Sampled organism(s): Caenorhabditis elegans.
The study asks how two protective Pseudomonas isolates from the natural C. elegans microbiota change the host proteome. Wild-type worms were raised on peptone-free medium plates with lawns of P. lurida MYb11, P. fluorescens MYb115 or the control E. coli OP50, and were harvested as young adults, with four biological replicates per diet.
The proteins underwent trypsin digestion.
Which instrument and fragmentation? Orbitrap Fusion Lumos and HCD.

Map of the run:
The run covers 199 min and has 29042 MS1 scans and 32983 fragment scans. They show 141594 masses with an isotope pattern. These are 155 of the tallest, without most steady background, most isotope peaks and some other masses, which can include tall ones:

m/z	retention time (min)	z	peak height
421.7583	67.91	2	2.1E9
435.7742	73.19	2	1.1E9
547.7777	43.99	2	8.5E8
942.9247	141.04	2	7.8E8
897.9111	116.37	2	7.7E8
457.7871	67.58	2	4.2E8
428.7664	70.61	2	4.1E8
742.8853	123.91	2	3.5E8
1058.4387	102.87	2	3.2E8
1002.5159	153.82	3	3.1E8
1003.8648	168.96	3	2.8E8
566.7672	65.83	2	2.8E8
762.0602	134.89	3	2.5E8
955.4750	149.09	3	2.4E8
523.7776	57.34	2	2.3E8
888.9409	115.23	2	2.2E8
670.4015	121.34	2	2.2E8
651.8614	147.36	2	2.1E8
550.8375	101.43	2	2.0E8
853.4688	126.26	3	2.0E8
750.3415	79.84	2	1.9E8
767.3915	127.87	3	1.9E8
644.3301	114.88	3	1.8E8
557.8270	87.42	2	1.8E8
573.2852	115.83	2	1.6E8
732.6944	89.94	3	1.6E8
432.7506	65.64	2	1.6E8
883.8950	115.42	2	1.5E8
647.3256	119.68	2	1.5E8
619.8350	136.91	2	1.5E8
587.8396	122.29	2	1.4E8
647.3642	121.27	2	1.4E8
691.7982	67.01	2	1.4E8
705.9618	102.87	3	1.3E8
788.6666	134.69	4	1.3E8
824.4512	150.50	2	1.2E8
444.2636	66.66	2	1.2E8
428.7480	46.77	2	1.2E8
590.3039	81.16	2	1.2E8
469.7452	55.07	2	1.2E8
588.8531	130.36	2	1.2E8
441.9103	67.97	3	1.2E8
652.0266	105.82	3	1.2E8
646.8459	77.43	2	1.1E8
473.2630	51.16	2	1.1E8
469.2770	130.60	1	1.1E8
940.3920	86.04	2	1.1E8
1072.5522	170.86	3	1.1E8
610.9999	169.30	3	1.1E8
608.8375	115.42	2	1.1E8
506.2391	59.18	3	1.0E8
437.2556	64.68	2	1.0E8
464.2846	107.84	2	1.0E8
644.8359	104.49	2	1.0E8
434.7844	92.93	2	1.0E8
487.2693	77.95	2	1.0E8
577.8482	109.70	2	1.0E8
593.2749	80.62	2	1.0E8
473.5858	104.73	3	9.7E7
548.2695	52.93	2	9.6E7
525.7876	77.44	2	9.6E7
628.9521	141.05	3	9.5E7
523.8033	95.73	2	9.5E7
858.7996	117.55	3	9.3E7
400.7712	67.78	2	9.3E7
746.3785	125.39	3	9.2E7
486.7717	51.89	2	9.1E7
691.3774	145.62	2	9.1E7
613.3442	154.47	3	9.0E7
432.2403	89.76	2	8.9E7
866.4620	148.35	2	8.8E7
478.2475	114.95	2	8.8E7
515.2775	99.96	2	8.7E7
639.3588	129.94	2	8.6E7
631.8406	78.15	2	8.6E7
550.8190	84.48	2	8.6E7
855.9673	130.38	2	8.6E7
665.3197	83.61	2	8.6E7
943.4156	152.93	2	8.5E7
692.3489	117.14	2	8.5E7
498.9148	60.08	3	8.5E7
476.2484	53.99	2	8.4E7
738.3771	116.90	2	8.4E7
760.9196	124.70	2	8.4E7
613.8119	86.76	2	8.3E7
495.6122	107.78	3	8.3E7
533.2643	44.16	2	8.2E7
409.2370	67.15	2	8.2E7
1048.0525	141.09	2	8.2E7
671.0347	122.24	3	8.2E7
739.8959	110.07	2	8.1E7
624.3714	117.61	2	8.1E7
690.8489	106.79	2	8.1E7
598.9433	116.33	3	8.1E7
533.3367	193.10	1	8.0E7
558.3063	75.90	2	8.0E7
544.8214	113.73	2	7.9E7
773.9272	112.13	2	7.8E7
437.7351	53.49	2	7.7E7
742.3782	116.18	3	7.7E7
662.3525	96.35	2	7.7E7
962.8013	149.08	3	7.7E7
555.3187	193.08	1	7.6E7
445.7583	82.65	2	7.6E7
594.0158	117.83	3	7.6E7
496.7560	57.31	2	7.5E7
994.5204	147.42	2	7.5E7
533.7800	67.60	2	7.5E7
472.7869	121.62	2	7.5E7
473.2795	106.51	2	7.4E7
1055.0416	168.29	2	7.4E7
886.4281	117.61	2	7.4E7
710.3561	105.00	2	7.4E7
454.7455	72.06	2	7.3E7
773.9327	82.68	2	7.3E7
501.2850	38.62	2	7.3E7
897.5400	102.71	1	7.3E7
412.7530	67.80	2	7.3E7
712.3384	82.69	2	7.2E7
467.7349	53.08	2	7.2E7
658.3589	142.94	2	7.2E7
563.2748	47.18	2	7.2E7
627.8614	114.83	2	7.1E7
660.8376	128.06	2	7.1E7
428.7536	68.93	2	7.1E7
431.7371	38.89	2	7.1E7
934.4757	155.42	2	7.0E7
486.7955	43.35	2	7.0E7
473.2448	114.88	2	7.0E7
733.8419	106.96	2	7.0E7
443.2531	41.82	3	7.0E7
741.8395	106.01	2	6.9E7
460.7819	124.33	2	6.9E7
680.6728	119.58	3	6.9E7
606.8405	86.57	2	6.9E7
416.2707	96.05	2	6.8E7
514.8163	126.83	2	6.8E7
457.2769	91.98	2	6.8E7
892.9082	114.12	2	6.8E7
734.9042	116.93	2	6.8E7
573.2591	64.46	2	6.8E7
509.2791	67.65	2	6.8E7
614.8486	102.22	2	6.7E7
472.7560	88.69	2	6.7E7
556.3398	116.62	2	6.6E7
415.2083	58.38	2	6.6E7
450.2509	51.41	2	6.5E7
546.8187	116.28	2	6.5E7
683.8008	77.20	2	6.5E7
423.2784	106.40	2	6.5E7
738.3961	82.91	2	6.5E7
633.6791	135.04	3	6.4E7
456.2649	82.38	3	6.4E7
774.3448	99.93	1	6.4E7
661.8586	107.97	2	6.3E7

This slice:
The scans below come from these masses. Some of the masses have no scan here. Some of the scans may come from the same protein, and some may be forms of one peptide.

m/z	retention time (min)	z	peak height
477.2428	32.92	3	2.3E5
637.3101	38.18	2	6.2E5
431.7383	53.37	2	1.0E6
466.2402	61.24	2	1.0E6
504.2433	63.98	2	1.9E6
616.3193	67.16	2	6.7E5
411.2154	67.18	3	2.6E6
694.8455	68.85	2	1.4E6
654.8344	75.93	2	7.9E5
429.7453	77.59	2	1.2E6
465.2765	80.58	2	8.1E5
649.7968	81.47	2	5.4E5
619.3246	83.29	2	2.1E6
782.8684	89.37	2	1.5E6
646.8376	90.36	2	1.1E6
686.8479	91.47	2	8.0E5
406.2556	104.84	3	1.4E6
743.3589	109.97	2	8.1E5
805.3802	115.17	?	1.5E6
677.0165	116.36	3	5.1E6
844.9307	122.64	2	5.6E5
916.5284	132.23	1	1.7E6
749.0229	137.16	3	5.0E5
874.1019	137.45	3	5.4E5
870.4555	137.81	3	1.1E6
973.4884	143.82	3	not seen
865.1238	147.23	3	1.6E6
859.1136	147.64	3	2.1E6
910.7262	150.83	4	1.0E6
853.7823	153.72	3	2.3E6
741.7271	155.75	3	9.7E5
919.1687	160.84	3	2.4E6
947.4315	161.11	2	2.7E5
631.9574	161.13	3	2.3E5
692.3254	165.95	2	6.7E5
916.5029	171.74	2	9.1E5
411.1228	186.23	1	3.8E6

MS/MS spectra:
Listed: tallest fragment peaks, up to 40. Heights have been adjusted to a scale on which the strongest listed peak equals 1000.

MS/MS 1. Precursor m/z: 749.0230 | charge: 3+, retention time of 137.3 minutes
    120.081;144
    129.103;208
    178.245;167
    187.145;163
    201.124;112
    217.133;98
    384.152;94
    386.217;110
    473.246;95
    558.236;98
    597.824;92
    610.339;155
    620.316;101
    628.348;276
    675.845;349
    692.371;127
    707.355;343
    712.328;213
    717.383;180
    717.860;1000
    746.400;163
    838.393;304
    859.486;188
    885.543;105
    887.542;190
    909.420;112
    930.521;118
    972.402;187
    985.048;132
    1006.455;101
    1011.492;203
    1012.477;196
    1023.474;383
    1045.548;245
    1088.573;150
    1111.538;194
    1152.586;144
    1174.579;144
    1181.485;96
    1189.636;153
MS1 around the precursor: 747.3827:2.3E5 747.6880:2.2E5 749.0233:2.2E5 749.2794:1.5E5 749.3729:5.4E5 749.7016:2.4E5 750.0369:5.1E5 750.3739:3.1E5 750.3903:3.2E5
Identified fragments:
187.15,y3++
746.40,y6
859.49,y7
930.52,y8
1045.55,y9
1174.58,y10
712.33,b7
972.40,b9
129.10,y1-H2O
Best match: DGKNPEAMEVEDAIDEEILK
How sure: 90%
Competing matches: none found
Probably co-isolated: HLYTLPGNDVINAMSFSPNR (3+), giving y3 386.22, y4 473.25, y5 620.32, b5 628.35, y6 707.36, y7 838.39, b9 1011.49, y9 1023.47

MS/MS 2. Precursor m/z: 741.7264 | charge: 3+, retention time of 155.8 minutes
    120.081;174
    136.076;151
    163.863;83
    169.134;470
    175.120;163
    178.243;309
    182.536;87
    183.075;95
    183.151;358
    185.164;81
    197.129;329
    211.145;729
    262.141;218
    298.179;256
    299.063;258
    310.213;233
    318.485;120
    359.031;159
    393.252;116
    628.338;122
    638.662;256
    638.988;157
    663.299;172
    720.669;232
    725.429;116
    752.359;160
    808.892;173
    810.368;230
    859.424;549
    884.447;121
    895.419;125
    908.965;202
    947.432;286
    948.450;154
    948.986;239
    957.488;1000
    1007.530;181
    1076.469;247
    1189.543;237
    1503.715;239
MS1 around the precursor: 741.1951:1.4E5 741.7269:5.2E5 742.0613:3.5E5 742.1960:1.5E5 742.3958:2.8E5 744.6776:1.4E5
Identified fragments:
262.14,y2
663.30,y6
810.37,y7
947.43,y8
1076.47,y9
1189.54,y10
1503.72,y13
752.36,y13++
808.89,y14++
859.42,y15++
908.97,y16++
957.49,y17++
638.66,y17+++
211.15,b2
310.21,b3
948.99,y17-NH3++
183.15,a2
169.13,PV-CO internal
197.13,PV internal
298.18,PVT internal
393.25,PVPV internal
120.08,Imm-F
Best match: LPVPVTISNLIEHFSAQDDK
How sure: 99%
Competing matches: none found

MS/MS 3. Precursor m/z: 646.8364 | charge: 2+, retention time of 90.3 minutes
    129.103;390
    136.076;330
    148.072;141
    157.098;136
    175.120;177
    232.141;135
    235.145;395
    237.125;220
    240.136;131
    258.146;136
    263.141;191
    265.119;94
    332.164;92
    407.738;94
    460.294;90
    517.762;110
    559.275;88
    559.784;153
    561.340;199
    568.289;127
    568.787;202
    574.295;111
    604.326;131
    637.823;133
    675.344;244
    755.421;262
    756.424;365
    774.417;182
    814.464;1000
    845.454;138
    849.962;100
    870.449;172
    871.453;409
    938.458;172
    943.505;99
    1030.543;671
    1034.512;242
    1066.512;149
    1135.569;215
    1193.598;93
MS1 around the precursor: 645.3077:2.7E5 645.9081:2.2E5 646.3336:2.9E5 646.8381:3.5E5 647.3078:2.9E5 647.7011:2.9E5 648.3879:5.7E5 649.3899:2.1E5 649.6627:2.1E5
Identified fragments:
175.12,y1
604.33,y5
814.46,y7
407.74,y7++
943.51,y8
1030.54,y9
1193.60,y10
263.14,b2
332.16,b3-H2O
235.15,a2
136.08,Imm-Y
Best match: VYSEPLMVQAR
How sure: 99%
Competing matches: none found

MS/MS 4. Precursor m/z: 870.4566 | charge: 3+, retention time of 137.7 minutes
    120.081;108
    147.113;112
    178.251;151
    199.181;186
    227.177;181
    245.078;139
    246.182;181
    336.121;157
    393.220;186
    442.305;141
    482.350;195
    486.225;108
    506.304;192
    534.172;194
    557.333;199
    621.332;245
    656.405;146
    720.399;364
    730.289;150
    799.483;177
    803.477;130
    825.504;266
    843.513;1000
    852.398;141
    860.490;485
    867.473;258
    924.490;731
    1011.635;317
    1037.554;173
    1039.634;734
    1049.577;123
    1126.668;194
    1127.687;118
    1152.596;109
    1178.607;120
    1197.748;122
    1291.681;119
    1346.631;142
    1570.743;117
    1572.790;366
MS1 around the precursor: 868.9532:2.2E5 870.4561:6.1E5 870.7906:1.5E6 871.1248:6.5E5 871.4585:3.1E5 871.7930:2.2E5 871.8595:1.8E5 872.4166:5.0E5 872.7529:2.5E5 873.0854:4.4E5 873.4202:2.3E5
Identified fragments:
147.11,y1
246.18,y2
393.22,y3
506.30,y4
621.33,y5
720.40,y6
867.47,y7
924.49,y8
1152.60,y10
1570.74,y14
227.18,b2
482.35,b4
843.51,b7
1039.63,b9
1126.67,b10
1572.79,b14
442.31,y4-CH4SO
557.33,y5-CH4SO
656.41,y6-CH4SO
860.49,y8-CH4SO
825.50,b7-H2O
199.18,a2
1011.64,a9
245.08,DE internal
486.23,PVSSD internal
120.08,Imm-F
Best match: IIVRPYTPVSSDEDLGFVDLM(ox)VK
How sure: 99%
Competing matches: none found

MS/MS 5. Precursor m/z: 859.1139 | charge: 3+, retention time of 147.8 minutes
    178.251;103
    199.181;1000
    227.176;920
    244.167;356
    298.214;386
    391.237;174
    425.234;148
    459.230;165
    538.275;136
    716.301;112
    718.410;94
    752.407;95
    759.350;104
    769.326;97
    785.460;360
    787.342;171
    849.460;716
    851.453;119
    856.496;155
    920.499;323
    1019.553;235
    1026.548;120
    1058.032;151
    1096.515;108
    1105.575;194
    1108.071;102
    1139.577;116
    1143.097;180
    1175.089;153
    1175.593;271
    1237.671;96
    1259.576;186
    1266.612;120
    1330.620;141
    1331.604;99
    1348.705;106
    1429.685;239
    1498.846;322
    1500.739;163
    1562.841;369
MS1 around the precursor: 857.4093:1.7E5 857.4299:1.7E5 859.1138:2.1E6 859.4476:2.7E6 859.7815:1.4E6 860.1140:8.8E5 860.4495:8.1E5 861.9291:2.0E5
Identified fragments:
244.17,y2
391.24,y3
538.28,y4
752.41,y6
849.46,y7
425.23,y7++
920.50,y8
1019.55,y9
1237.67,y11
1562.84,y14
1058.03,y20++
1139.58,y21++
1175.09,y22++
227.18,b2
298.21,b3
785.46,y7-CH4SO
856.50,y8-CH4SO
1498.85,y14-CH4SO
1143.10,y22-CH4SO++
199.18,a2
459.23,PTLM(ox) internal
1175.59,y22++ 13C
Best match: ILAYGDAATHPLDFAVAPTLM(ox)FPK
How sure: 99%
Competing matches: none found

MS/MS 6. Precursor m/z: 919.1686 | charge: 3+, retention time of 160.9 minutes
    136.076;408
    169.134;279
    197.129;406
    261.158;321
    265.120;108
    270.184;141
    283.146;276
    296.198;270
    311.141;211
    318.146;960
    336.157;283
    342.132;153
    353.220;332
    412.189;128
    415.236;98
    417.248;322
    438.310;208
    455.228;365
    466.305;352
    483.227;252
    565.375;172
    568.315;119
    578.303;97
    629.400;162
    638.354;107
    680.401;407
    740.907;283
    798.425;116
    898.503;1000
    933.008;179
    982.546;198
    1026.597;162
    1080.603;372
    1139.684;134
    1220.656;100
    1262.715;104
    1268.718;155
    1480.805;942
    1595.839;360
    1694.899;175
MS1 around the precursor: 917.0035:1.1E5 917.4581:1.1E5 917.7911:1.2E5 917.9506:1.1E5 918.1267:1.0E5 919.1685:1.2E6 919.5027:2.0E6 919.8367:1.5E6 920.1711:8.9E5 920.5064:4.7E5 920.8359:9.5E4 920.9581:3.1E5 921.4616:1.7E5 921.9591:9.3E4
Identified fragments:
261.16,y2
417.25,y4
629.40,y6
898.50,y9
1026.60,y10
1139.68,y11
1268.72,y12
1480.81,y14
740.91,y14++
1595.84,y15
798.43,y15++
1694.90,y16
933.01,y18++
982.55,y19++
1080.60,y21++
336.16,b3
483.23,b4
318.15,b3-H2O
578.30,b5-H2O
455.23,a4
169.13,PV-CO internal
197.13,PV internal
265.12,TY internal
270.18,VGL internal
283.15,YF-CO internal
296.20,PVV internal
311.14,YF internal
342.13,PDE internal
353.22,PVVG internal
412.19,TYF internal
466.31,PVVGL internal
565.38,PVVGLV internal
136.08,Imm-Y
Best match: ATYFLPVVGLVDPDELKPGDLVGVNK
How sure: 99%
Competing matches: none found

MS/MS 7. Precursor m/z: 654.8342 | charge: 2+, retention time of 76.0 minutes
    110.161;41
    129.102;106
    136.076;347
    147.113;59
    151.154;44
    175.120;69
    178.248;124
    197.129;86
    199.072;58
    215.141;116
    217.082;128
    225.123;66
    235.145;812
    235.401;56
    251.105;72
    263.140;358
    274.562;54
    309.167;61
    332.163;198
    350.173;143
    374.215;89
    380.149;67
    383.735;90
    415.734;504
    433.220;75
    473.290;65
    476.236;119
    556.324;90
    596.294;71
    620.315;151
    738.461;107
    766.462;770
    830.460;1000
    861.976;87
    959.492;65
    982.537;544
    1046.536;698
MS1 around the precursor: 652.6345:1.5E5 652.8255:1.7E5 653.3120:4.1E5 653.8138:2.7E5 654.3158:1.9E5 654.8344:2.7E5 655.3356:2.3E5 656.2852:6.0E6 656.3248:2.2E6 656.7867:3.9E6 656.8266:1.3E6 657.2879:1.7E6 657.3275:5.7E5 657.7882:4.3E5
Relative to scan 3, this peptide measures about 16.00 Da heavier. Recurring here: scan 3's b2 and y1. Moved by the same mass, divided by the ion's charge: that scan's y5 to 620.32, y7 to 830.46, y7++ to 415.73, y9 to 1046.54.
Identified fragments:
175.12,y1
374.22,y3
473.29,y4
620.32,y5
830.46,y7
415.73,y7++
1046.54,y9
263.14,b2
350.17,b3
556.32,y5-CH4SO
766.46,y7-CH4SO
383.74,y7-CH4SO++
982.54,y9-CH4SO
596.29,y10-H2O++
332.16,b3-H2O
235.15,a2
199.07,SE-H2O internal
217.08,SE internal
251.11,YS internal
380.15,YSE internal
136.08,Imm-Y
Best match: VYSEPLM(ox)VQAR
How sure: 99%
Competing matches: none found

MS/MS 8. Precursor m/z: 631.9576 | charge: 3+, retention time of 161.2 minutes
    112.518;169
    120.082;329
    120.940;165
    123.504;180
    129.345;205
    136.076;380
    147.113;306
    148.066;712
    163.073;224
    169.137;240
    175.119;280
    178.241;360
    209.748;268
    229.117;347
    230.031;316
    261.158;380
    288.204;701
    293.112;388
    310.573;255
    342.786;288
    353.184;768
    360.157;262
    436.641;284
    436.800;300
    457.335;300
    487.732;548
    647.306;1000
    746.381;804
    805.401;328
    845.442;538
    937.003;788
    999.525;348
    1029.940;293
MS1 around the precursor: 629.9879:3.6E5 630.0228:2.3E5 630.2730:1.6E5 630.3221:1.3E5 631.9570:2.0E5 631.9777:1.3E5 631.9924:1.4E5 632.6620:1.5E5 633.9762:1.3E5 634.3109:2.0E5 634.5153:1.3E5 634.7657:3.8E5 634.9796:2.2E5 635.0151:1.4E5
Identified fragments:
175.12,y1
288.20,y2
647.31,y5
746.38,y6
845.44,y7
229.12,b2
487.73,y8-H2O++
120.08,Imm-F
136.08,Imm-Y
Best match: LDFYEYAM(ox)VVEDDLR
How sure: 90%
Competing matches: none found

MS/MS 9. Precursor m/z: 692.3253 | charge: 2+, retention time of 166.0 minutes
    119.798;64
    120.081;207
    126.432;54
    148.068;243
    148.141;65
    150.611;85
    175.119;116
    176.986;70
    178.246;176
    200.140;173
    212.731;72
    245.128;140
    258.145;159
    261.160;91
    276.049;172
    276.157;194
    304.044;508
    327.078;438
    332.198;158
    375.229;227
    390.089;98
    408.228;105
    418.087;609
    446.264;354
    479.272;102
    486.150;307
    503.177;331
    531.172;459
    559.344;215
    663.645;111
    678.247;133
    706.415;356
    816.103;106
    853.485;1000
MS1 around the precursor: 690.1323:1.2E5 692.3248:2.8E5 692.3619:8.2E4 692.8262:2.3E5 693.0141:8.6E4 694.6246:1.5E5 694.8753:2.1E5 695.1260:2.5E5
Identified fragments:
276.16,y2
375.23,y3
446.26,y4
559.34,y5
706.42,y6
853.49,y7
304.04,b2
418.09,b3
531.17,b4
678.25,b5
258.15,y2-H2O
276.05,a2
390.09,a3
503.18,a4
261.16,IF internal
332.20,FLA internal
408.23,IFF internal
479.27,FFLA internal
120.08,Imm-F
Best match: C(pyrocam)C(cam)NIFFLAVEK
How sure: 90%
Competing matches: none found

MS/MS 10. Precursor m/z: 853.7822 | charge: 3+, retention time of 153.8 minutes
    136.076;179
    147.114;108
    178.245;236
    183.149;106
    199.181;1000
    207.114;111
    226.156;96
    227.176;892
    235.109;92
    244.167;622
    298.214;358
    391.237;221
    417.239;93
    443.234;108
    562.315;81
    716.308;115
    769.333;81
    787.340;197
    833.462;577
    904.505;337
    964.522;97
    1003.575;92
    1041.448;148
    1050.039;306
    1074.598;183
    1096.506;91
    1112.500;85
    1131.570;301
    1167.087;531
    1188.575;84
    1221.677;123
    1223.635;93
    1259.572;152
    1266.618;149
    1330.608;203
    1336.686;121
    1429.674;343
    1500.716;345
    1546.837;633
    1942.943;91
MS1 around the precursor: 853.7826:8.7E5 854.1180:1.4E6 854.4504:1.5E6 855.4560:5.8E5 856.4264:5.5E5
Compared with scan 5, this peptide measures about 16.00 Da lighter. The peaks in common include that scan's b2, b3, y2 and y3. Moved by the same mass, divided by the ion's charge: scan 5's y7 to 833.46, y7++ to 417.24, y8 to 904.51, y9 to 1003.58, y11 to 1221.68.
Identified fragments:
147.11,y1
244.17,y2
391.24,y3
833.46,y7
417.24,y7++
904.51,y8
1003.58,y9
1074.60,y10
1221.68,y11
1546.84,y14
1050.04,y20++
1131.57,y21++
1167.09,y22++
227.18,b2
298.21,b3
1223.64,b12
226.16,y2-H2O
199.18,a2
207.11,AY-CO internal
235.11,AY internal
443.23,PTLM internal
136.08,Imm-Y
Best match: ILAYGDAATHPLDFAVAPTLMFPK
How sure: 99%
Competing matches: none found

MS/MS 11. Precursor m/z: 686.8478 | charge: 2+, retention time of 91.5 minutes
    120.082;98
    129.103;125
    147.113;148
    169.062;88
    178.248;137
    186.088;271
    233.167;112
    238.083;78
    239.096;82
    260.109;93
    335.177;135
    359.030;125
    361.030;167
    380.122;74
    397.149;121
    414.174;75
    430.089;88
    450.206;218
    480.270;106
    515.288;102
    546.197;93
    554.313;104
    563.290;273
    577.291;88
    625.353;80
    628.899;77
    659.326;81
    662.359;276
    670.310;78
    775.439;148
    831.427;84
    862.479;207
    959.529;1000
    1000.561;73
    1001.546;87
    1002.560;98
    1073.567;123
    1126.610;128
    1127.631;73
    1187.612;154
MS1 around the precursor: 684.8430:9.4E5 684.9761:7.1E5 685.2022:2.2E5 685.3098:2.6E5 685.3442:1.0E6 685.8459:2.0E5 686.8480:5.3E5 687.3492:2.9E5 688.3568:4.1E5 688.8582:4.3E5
Identified fragments:
147.11,y1
335.18,y3
450.21,y4
563.29,y5
662.36,y6
775.44,y7
862.48,y8
959.53,y9
480.27,y9++
1073.57,y10
1187.61,y11
186.09,b2
414.17,b4
129.10,y1-H2O
169.06,b2-NH3
397.15,b4-NH3
Best match: GQNNPSLVIDGMK
How sure: 99%
Competing matches: none found

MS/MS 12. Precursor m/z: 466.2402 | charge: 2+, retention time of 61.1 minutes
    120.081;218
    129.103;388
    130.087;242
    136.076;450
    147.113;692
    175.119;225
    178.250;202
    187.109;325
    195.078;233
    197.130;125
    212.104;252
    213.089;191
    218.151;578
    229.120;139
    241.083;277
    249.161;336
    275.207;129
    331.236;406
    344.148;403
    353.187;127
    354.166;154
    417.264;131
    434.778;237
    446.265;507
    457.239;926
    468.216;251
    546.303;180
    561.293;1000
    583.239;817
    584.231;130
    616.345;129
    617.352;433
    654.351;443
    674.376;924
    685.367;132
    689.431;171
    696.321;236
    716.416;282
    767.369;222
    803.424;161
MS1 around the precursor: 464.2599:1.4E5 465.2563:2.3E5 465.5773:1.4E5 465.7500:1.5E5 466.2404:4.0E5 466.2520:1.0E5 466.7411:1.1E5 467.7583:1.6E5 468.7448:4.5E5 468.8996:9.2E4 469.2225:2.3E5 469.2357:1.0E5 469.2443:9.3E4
Identified fragments:
147.11,y1
218.15,y2
331.24,y3
446.27,y4
561.29,y5
674.38,y6
803.42,y7
129.10,y1-H2O
130.09,y1-NH3
241.08,b2-NH3
353.19,b3-H2O
354.17,b3-NH3
468.22,b4-H2O
583.24,b5-H2O
696.32,b6-H2O
767.37,b7-H2O
457.24,precursor-H2O++
229.12,LD internal
344.15,LDD internal
Best match: QELDDLAK
How sure: 99%
Competing matches: none found

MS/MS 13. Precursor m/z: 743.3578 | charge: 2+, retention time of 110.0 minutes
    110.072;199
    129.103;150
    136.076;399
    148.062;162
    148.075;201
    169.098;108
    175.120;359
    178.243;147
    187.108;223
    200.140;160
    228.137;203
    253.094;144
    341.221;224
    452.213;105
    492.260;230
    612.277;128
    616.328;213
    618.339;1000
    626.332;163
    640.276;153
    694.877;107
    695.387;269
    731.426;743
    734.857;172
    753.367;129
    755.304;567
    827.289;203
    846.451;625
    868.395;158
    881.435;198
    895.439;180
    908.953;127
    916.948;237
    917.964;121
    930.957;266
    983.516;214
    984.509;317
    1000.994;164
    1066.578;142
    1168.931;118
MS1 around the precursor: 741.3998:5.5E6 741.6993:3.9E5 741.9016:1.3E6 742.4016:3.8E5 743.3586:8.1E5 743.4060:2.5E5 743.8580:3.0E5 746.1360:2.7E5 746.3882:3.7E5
Identified fragments:
175.12,y1
618.34,y5
731.43,y6
846.45,y7
983.52,y8
492.26,y8++
640.28,b5
755.30,b6
868.40,b7
734.86,precursor-NH3++
169.10,PA internal
253.09,HD internal
110.07,Imm-H
136.08,Imm-Y
Best match: (pyro)-QVYEHDLPAQFR
How sure: 90%
Competing matches: none found

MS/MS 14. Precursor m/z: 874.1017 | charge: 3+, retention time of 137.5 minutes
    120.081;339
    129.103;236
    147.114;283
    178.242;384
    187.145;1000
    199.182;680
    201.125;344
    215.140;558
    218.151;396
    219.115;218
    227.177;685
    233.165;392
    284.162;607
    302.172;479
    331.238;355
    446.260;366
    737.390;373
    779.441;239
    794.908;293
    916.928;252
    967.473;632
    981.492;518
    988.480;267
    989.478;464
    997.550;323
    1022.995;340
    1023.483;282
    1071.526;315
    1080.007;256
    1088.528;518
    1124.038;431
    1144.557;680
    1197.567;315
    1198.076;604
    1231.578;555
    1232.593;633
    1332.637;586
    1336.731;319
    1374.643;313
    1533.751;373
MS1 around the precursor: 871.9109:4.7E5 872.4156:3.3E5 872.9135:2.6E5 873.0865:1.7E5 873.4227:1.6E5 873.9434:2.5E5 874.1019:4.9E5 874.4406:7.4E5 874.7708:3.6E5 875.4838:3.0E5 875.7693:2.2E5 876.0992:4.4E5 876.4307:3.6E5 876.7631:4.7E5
Relative to scan 12, this peptide measures about 1688.82 Da heavier. Shared peaks include that scan's y1, y2, y3 and y4.
Identified fragments:
147.11,y1
218.15,y2
331.24,y3
446.26,y4
737.39,y12++
794.91,y13++
916.93,y15++
967.47,y16++
1088.53,y18++
1124.04,y19++
1197.57,y20++
227.18,b2
1533.75,b13
129.10,y1-H2O
201.13,y2-NH3
1023.00,y17-NH3++
1080.01,y18-NH3++
199.18,a2
219.12,FA internal
120.08,Imm-F
1198.08,y20++ 13C
Best match: LLFANQTEDDILC(cam)RQELDDLAK
How sure: 99%
Competing matches: none found
Probably co-isolated: TISLTSYSDDFSVALK (2+), giving b2 215.14, b3 302.17, y9 981.49, y10 1144.56, y12 1332.64

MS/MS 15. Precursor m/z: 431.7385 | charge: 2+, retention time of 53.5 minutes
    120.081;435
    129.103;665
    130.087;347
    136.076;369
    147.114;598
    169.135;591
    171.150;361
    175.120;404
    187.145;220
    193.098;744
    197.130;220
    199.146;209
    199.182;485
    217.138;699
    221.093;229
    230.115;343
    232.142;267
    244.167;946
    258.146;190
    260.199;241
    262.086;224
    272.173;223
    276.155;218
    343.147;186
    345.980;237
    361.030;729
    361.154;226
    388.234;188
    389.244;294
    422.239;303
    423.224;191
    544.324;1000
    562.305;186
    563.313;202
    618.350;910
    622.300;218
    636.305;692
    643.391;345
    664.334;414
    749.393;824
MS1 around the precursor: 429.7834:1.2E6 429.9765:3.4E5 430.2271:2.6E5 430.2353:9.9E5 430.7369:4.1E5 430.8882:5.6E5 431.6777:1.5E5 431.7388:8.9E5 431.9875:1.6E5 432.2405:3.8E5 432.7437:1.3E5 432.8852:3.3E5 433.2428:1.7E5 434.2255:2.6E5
Identified fragments:
147.11,y1
276.16,y2
389.24,y3
618.35,y5
749.39,y6
129.10,y1-H2O
130.09,y1-NH3
258.15,y2-H2O
217.14,a2
423.22,precursor-NH3++
343.15,MTQ-H2O internal
361.15,MTQ internal
Best match: IMTQLEK
How sure: 98%
Competing matches: none found

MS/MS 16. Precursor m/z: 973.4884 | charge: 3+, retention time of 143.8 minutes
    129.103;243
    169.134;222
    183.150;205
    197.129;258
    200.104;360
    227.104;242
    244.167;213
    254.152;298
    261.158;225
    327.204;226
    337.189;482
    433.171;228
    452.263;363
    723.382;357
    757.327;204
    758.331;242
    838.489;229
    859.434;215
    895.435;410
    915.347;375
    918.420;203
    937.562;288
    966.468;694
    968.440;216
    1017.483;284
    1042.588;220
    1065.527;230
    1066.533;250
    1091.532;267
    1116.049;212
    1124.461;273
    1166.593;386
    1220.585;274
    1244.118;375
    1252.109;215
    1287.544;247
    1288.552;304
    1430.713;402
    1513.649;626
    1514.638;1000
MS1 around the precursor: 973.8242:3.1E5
Identified fragments: nothing assigned
Best match: unassigned

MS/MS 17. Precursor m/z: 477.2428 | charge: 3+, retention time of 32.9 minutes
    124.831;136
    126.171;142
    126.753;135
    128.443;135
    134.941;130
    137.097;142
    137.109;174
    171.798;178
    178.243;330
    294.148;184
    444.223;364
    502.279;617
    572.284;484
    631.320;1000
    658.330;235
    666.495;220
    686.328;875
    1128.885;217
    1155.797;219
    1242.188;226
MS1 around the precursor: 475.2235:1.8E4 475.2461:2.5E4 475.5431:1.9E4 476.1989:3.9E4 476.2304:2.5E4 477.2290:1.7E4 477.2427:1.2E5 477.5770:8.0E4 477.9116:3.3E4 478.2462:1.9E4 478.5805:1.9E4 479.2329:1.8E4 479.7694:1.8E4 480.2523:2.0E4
Identified fragments:
502.28,y4
631.32,y5
444.22,b4
572.28,b5
686.33,b6
658.33,a6
Best match: RTADQNIEVNNR
How sure: 90%
Competing matches: none found

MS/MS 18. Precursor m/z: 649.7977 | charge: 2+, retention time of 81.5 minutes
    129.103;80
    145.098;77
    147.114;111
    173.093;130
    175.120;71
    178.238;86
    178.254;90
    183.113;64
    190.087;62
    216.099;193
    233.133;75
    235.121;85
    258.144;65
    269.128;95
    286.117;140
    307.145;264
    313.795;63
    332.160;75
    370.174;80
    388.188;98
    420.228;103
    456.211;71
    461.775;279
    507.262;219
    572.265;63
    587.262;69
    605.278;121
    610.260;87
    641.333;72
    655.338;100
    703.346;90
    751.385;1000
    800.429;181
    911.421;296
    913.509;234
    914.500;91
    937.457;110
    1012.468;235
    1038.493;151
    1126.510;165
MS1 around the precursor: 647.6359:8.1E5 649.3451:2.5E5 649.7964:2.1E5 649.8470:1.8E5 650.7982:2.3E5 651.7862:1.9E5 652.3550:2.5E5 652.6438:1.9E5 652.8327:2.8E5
Identified fragments:
147.11,y1
307.15,y2
420.23,y3
507.26,y4
751.39,y6
911.42,y7
456.21,y7++
1012.47,y8
1126.51,y9
173.09,b2
388.19,b4
129.10,y1-H2O
605.28,y10-H2O++
269.13,b3-H2O
370.17,b4-H2O
145.10,a2
216.10,TN internal
332.16,PFS internal
Best match: ATNTC(cam)PFSLC(cam)K
How sure: 99%
Competing matches: none found

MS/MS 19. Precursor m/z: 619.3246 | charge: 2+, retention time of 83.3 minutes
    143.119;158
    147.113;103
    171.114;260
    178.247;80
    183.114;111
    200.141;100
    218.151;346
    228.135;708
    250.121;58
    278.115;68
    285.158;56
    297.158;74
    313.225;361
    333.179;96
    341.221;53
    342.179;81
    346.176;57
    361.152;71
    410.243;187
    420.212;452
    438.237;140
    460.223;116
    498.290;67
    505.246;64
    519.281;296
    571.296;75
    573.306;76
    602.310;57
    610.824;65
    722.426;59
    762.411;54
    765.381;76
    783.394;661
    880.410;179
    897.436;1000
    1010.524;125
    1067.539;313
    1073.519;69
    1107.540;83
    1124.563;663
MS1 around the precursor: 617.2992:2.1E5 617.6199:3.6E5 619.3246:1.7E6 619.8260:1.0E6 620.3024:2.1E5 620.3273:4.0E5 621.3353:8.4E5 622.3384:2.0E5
Identified fragments:
147.11,y1
218.15,y2
333.18,y3
420.21,y4
519.28,y5
783.39,y7
897.44,y8
1010.52,y9
1067.54,y10
1124.56,y11
171.11,b2
228.14,b3
341.22,b4
765.38,y7-H2O
880.41,y8-NH3
1107.54,y11-NH3
438.24,b5-NH3
143.12,a2
200.14,a3
313.23,a4
250.12,NY-CO internal
278.12,NY internal
285.16,GLN internal
342.18,GGLN internal
Best match: LGGLNYTVSDAK
How sure: 99%
Competing matches: none found

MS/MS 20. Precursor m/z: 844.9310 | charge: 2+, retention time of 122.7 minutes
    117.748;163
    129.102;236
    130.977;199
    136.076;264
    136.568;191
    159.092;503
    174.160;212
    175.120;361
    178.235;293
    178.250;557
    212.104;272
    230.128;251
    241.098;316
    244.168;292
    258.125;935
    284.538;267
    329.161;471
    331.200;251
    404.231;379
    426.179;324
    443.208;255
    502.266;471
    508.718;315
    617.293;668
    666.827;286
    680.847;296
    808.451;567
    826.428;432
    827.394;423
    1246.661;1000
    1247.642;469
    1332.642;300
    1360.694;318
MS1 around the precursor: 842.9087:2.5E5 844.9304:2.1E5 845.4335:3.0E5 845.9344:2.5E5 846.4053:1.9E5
Identified fragments:
404.23,y3
808.45,y6
1246.66,y10
1360.69,y11
680.85,y11++
258.13,b2
329.16,b3
443.21,b4
129.10,y1-H2O
426.18,b4-NH3
230.13,a2
212.10,NP internal
136.08,Imm-Y
159.09,Imm-W
Best match: WAANPNVQYLQWAK
How sure: 90%
Competing matches: none found

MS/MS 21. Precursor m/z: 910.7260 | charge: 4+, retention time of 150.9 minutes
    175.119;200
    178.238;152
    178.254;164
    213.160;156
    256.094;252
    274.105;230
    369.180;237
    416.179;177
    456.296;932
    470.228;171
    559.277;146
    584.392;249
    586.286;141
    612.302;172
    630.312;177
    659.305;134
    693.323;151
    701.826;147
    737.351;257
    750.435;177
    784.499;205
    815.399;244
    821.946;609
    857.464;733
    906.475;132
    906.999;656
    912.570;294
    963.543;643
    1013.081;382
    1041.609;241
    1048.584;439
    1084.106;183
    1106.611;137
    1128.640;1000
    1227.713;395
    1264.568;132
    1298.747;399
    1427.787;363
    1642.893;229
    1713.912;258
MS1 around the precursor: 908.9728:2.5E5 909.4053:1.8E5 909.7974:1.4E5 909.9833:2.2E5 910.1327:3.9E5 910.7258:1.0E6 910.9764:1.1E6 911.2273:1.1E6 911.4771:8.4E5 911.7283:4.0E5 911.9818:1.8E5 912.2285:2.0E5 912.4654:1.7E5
Identified fragments:
175.12,y1
456.30,y4
584.39,y5
784.50,y7
912.57,y8
1041.61,y9
1128.64,y10
1227.71,y11
1298.75,y12
1427.79,y13
1642.89,y15
821.95,y15++
1713.91,y16
857.46,y16++
907.00,y17++
963.54,y18++
1013.08,y19++
1048.58,y20++
1084.11,y21++
274.11,b3
559.28,b6
630.31,b7
815.40,b9
256.09,b3-H2O
369.18,b4-H2O
470.23,b5-H2O
612.30,b7-H2O
906.48,precursor-NH3++++
213.16,VI internal
416.18,ASQE internal
Best match: DGTITAANASTLNDGAAAVIVASQEAVSEQSLKPLAR
How sure: 99%
Competing matches: none found

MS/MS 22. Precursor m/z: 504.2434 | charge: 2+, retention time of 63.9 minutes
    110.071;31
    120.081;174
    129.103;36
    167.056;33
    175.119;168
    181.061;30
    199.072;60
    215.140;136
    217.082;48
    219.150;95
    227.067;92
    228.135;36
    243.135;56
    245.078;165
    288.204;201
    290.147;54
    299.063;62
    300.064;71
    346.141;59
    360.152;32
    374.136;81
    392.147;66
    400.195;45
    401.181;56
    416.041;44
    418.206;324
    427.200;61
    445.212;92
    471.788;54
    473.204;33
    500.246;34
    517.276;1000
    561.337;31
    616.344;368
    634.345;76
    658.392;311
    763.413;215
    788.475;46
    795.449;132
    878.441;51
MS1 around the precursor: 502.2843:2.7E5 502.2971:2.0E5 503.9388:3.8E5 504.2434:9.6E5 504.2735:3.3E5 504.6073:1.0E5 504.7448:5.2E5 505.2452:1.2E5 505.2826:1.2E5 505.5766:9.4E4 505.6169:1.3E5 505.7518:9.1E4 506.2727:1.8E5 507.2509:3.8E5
Identified fragments:
175.12,y1
290.15,y2
418.21,y3
517.28,y4
616.34,y5
763.41,y6
878.44,y7
245.08,b2
392.15,b3
400.20,y3-H2O
401.18,y3-NH3
500.25,y4-NH3
227.07,b2-H2O
374.14,b3-H2O
473.20,b4-H2O
217.08,a2
228.14,VQ internal
120.08,Imm-F
Best match: EDFVVQDR
How sure: 99%
Competing matches: none found

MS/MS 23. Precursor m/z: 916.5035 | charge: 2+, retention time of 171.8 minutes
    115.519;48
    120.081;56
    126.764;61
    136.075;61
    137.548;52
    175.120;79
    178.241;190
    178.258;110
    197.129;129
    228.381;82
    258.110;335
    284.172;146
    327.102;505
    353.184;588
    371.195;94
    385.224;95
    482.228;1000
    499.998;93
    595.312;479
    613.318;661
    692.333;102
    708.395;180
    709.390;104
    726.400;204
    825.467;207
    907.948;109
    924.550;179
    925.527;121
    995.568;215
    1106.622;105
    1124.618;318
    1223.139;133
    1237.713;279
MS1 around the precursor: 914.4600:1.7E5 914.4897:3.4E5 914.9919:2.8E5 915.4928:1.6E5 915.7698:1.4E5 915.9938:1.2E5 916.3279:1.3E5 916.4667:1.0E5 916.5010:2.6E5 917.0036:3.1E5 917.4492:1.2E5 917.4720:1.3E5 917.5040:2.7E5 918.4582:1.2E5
Identified fragments:
284.17,y2
385.22,y3
613.32,y5
726.40,y6
825.47,y7
924.55,y8
995.57,y9
1124.62,y10
1237.71,y11
353.18,b3
482.23,b4
595.31,b5
708.40,b6
1106.62,b10
197.13,a2
258.11,QE internal
371.20,IQE internal
Best match: (pyro)-QIQELIEAVVLPMTHK
How sure: 99%
Competing matches: none found

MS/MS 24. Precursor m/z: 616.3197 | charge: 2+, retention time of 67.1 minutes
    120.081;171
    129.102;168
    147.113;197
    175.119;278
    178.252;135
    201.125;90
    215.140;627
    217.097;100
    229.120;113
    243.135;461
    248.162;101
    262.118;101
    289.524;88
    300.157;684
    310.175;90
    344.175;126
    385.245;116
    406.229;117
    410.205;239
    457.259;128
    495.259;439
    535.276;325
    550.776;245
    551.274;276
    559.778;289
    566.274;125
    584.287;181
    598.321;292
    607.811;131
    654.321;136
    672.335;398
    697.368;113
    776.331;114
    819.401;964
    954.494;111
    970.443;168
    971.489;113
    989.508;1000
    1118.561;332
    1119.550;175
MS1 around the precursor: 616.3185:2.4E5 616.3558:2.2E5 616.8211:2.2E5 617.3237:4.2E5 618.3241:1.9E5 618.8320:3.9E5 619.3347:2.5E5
Identified fragments:
147.11,y1
248.16,y2
406.23,y4
535.28,y5
672.34,y6
819.40,y7
410.21,y7++
989.51,y9
495.26,y9++
1118.56,y10
559.78,y10++
243.14,b2
300.16,b3
697.37,b6
129.10,y1-H2O
654.32,y6-H2O
971.49,y9-H2O
550.78,y10-H2O++
551.27,y10-NH3++
215.14,a2
607.81,precursor-NH3++
120.08,Imm-F
Best match: IEGIFHESATK
How sure: 99%
Competing matches: none found

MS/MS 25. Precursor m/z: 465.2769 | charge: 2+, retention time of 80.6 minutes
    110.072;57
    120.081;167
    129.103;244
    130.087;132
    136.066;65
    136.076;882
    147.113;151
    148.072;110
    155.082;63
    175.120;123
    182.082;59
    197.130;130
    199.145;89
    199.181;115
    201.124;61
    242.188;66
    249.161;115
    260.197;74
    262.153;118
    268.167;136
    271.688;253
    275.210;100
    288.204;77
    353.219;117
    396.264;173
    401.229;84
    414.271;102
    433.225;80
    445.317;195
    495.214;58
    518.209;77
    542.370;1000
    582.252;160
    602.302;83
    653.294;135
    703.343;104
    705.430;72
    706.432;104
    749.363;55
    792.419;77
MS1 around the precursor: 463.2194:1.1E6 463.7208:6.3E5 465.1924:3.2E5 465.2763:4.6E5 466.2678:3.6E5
Identified fragments:
147.11,y1
275.21,y2
445.32,y4
542.37,y5
271.69,y5++
705.43,y6
353.22,y6++
129.10,y1-H2O
130.09,y1-NH3
197.13,a2
155.08,PG internal
242.19,LK internal
268.17,PGL internal
396.26,PGLK internal
136.08,Imm-Y
Best match: (pyro)-QLYPGLKK
How sure: 99%
Competing matches: none found

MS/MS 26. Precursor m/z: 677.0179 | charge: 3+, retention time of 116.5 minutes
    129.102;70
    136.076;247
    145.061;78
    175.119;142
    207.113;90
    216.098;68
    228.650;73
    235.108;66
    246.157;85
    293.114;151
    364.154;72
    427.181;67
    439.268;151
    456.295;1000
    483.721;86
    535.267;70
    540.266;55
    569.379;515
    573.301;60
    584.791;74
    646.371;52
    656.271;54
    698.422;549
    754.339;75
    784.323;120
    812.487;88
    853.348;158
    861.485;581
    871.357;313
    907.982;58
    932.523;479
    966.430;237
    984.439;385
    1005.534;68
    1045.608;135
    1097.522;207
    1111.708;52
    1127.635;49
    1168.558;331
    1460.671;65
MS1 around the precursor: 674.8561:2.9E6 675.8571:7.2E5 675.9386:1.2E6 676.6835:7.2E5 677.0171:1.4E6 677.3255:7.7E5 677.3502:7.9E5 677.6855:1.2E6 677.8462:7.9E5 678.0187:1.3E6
Identified fragments:
175.12,y1
246.16,y2
456.30,y4
228.65,y4++
569.38,y5
698.42,y6
861.49,y7
932.52,y8
1045.61,y9
145.06,b2
216.10,b3
784.32,b9
871.36,b10
984.44,b11
1097.52,b12
1168.56,b13
584.79,b13++
1460.67,b15
439.27,y4-NH3
853.35,b10-H2O
427.18,b10-H2O++
966.43,b11-H2O
483.72,b11-H2O++
540.27,b12-H2O++
207.11,AY-CO internal
235.11,AY internal
293.11,YE internal
364.15,AYE internal
136.08,Imm-Y
Best match: SGASEGSHASILAYEIPLAR
How sure: 99%
Competing matches: none found

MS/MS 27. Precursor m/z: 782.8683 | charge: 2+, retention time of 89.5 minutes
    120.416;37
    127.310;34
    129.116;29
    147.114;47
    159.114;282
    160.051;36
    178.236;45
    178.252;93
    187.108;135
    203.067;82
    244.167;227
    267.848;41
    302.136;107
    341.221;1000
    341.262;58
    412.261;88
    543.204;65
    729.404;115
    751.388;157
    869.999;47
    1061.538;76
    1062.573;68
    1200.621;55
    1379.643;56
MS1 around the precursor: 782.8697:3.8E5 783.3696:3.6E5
Identified fragments:
147.11,y1
244.17,y2
341.22,y3
412.26,y4
729.40,y7
1061.54,y10
187.11,b2
302.14,b3
543.20,b6-H2O
159.11,a2
203.07,DS internal
Best match: SVDSDGFQGM(ox)LAPPK
How sure: 99%
Competing matches: none found

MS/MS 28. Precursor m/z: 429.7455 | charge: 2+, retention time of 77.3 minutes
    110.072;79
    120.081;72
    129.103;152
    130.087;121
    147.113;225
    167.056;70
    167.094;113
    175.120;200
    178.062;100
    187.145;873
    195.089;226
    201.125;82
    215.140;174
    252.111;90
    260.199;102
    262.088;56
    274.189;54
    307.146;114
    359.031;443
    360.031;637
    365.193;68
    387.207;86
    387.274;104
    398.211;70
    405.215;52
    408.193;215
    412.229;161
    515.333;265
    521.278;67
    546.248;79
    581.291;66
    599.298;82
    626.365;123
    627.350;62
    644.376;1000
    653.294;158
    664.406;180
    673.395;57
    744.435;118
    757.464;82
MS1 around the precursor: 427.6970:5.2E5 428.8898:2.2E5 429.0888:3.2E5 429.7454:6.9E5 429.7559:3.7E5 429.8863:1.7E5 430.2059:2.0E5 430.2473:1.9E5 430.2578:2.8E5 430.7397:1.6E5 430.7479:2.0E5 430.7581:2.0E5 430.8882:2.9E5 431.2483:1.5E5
Identified fragments:
147.11,y1
260.20,y2
664.41,y6
195.09,b2
252.11,b3
365.19,b4
599.30,b6
129.10,y1-H2O
130.09,y1-NH3
581.29,b6-H2O
167.09,a2
405.22,GLFS internal
110.07,Imm-H
120.08,Imm-F
Best match: GHGLFSIK
How sure: 99%
Competing matches: none found

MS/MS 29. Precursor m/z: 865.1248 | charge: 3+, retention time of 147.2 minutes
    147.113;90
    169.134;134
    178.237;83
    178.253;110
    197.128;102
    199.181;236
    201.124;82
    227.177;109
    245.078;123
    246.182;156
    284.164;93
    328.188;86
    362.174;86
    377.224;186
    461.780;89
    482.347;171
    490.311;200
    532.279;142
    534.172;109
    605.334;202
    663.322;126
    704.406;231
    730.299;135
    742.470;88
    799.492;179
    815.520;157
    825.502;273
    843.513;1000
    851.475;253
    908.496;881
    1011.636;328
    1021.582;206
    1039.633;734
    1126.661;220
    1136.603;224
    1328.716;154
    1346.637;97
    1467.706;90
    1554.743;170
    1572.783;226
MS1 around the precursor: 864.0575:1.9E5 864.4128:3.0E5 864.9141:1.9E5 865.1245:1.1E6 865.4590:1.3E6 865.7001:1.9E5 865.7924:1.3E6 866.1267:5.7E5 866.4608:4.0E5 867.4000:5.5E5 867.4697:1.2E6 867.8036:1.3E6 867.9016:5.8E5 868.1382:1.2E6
Compared with scan 4, the neutral mass is about 16.00 Da lighter. Shared peaks include scan 4's b2, b4, b7, b9, b10, b14, y1 and y2. Shifted by that mass: scan 4's y3 to 377.22, y4 to 490.31, y5 to 605.33, y6 to 704.41, y7 to 851.48.
Identified fragments:
147.11,y1
246.18,y2
377.22,y3
490.31,y4
605.33,y5
704.41,y6
851.48,y7
908.50,y8
1021.58,y9
1136.60,y10
1467.71,y13
1554.74,y14
227.18,b2
482.35,b4
742.47,b6
843.51,b7
1039.63,b9
1126.66,b10
1328.72,b12
1572.78,b14
825.50,b7-H2O
461.78,b8-H2O++
199.18,a2
815.52,a7
1011.64,a9
169.13,PV-CO internal
197.13,PV internal
245.08,DE internal
284.16,PVS internal
328.19,VDL internal
362.17,PYT internal
Best match: IIVRPYTPVSSDEDLGFVDLMVK
How sure: 99%
Competing matches: none found

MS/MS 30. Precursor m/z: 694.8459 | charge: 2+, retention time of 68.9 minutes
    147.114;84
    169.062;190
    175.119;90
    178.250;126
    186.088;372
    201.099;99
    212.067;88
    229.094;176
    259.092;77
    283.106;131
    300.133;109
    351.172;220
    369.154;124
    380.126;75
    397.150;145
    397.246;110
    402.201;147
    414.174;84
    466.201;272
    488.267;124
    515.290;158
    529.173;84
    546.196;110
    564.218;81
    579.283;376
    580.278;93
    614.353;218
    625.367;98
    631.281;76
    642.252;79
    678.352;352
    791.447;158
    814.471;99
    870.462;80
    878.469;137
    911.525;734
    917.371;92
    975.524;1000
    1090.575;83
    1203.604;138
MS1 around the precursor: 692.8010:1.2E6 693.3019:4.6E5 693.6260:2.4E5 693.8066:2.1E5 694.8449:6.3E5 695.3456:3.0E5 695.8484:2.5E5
Relative to scan 11, this peptide measures about 16.00 Da heavier. The peaks in common include that scan's b2, b4 and y1. Shifted by that mass: scan 11's y3 to 351.17, y4 to 466.20, y5 to 579.28, y6 to 678.35, y7 to 791.45.
Identified fragments:
147.11,y1
351.17,y3
466.20,y4
579.28,y5
678.35,y6
791.45,y7
878.47,y8
975.52,y9
488.27,y9++
1203.60,y11
186.09,b2
300.13,b3
414.17,b4
402.20,y4-CH4SO
614.35,y6-CH4SO
814.47,y8-CH4SO
911.53,y9-CH4SO
169.06,b2-NH3
283.11,b3-NH3
397.15,b4-NH3
201.10,NN-CO internal
229.09,NN internal
397.25,PSLV internal
Best match: GQNNPSLVIDGM(ox)K
How sure: 99%
Competing matches: none found

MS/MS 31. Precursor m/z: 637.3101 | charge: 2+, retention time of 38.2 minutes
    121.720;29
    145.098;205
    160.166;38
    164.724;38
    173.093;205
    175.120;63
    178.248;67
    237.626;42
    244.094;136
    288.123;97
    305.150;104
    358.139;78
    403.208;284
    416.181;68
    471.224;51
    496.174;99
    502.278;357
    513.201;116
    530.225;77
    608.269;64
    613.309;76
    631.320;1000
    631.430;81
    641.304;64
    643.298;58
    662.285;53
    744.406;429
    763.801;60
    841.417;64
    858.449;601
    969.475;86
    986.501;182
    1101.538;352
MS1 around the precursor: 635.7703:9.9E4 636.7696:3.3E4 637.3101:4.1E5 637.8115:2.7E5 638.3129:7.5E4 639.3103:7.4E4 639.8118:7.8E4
Relative to scan 17, the neutral mass is about 156.10 Da lighter. The peaks in common include that scan's y4 and y5. Moved by the same mass: that scan's b4 to 288.12 (b3 here), b5 to 416.18 (b4 here), b6 to 530.23 (b5 here).
Identified fragments:
175.12,y1
403.21,y3
502.28,y4
631.32,y5
744.41,y6
858.45,y7
986.50,y8
1101.54,y9
173.09,b2
288.12,b3
416.18,b4
530.23,b5
613.31,y5-H2O
841.42,y7-NH3
969.48,y8-NH3
513.20,b5-NH3
145.10,a2
244.09,DQ internal
358.14,DQN internal
471.22,DQNI internal
Best match: TADQNIEVNNR
How sure: 99%
Competing matches: none found

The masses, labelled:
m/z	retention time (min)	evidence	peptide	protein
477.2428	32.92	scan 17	RTADQNIEVNNR	wago-1
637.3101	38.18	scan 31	TADQNIEVNNR	wago-1
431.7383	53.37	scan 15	IMTQLEK	wago-1
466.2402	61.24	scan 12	QELDDLAK	hpo-19
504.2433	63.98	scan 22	EDFVVQDR	wago-1
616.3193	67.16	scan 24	IEGIFHESATK	wago-1
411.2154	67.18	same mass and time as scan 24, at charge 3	IEGIFHESATK	wago-1
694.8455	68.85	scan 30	GQNNPSLVIDGM(ox)K	wago-1
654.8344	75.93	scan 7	VYSEPLM(ox)VQAR	wago-1
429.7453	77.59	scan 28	GHGLFSIK	hpo-19
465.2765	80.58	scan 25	(pyro)-QLYPGLKK	wago-1
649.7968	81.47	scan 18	ATNTC(cam)PFSLC(cam)K	hpo-19
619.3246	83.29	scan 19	LGGLNYTVSDAK	wago-1
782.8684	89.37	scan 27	SVDSDGFQGM(ox)LAPPK	rpa-2
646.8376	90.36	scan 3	VYSEPLMVQAR	wago-1
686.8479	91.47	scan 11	GQNNPSLVIDGMK	wago-1
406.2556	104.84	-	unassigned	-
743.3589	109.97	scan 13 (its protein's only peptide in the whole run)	(pyro)-QVYEHDLPAQFR	smap-1 (rests on one peptide)
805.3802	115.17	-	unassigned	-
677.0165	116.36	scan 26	SGASEGSHASILAYEIPLAR	wago-1
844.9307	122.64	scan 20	WAANPNVQYLQWAK	F56F10.1
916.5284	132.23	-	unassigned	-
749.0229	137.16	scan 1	DGKNPEAMEVEDAIDEEILK	rpt-5
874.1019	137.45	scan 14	LLFANQTEDDILC(cam)RQELDDLAK	hpo-19
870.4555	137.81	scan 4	IIVRPYTPVSSDEDLGFVDLM(ox)VK	hpo-19
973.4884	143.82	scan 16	unassigned	-
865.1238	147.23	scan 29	IIVRPYTPVSSDEDLGFVDLMVK	hpo-19
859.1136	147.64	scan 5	ILAYGDAATHPLDFAVAPTLM(ox)FPK	kat-1
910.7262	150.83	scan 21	DGTITAANASTLNDGAAAVIVASQEAVSEQSLKPLAR	kat-1
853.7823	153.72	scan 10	ILAYGDAATHPLDFAVAPTLMFPK	kat-1
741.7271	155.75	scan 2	LPVPVTISNLIEHFSAQDDK	rpa-2
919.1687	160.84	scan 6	ATYFLPVVGLVDPDELKPGDLVGVNK	rpt-5
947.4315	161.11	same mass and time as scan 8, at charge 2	LDFYEYAM(ox)VVEDDLR	F56F10.1
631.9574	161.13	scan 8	LDFYEYAM(ox)VVEDDLR	F56F10.1
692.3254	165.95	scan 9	C(pyrocam)C(cam)NIFFLAVEK	wago-1
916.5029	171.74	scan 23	(pyro)-QIQELIEAVVLPMTHK	rpt-5
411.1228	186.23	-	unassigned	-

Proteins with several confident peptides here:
- Scans 1, 6 and 23: 3 peptides of 26S protease regulatory subunit 6A (rpt-5, O76371). These scans cover residues 9-28, 121-146 and 185-200 of its 430 residues.
- Scans 2 and 27: 2 peptides of Replication protein A C-terminal domain-containing protein (rpa-2, Q95Y97). These scans cover residues 39-58 and 175-189 of its 288 residues.
- Scans 3, 7, 9, 11, 15, 17, 19, 22, 24, 25, 26, 30 and 31: 11 peptides of Argonaute protein wago-1 (wago-1, Q21770). These scans cover residues 118-125, 129-139, 220-231, 283-290, 302-314, 369-379, 487-497, 583-589, 655-666 and 758-777 of its 945 residues.
- Scans 4, 12, 14, 18, 28 and 29: 5 peptides of NADH-cytochrome b5 reductase (hpo-19, O16521). These scans cover residues 27-37, 97-119, 161-168 and 214-235 of its 309 residues.
- Scans 5, 10 and 21: 2 peptides of Acetyl-CoA acetyltransferase homolog, mitochondrial (kat-1, Q22100). These scans cover residues 255-315 of its 407 residues.
- Scans 8 and 20: 2 peptides of Putative serine protease F56F10.1 (F56F10.1, P90893). These scans cover residues 105-118 and 213-227 of its 540 residues.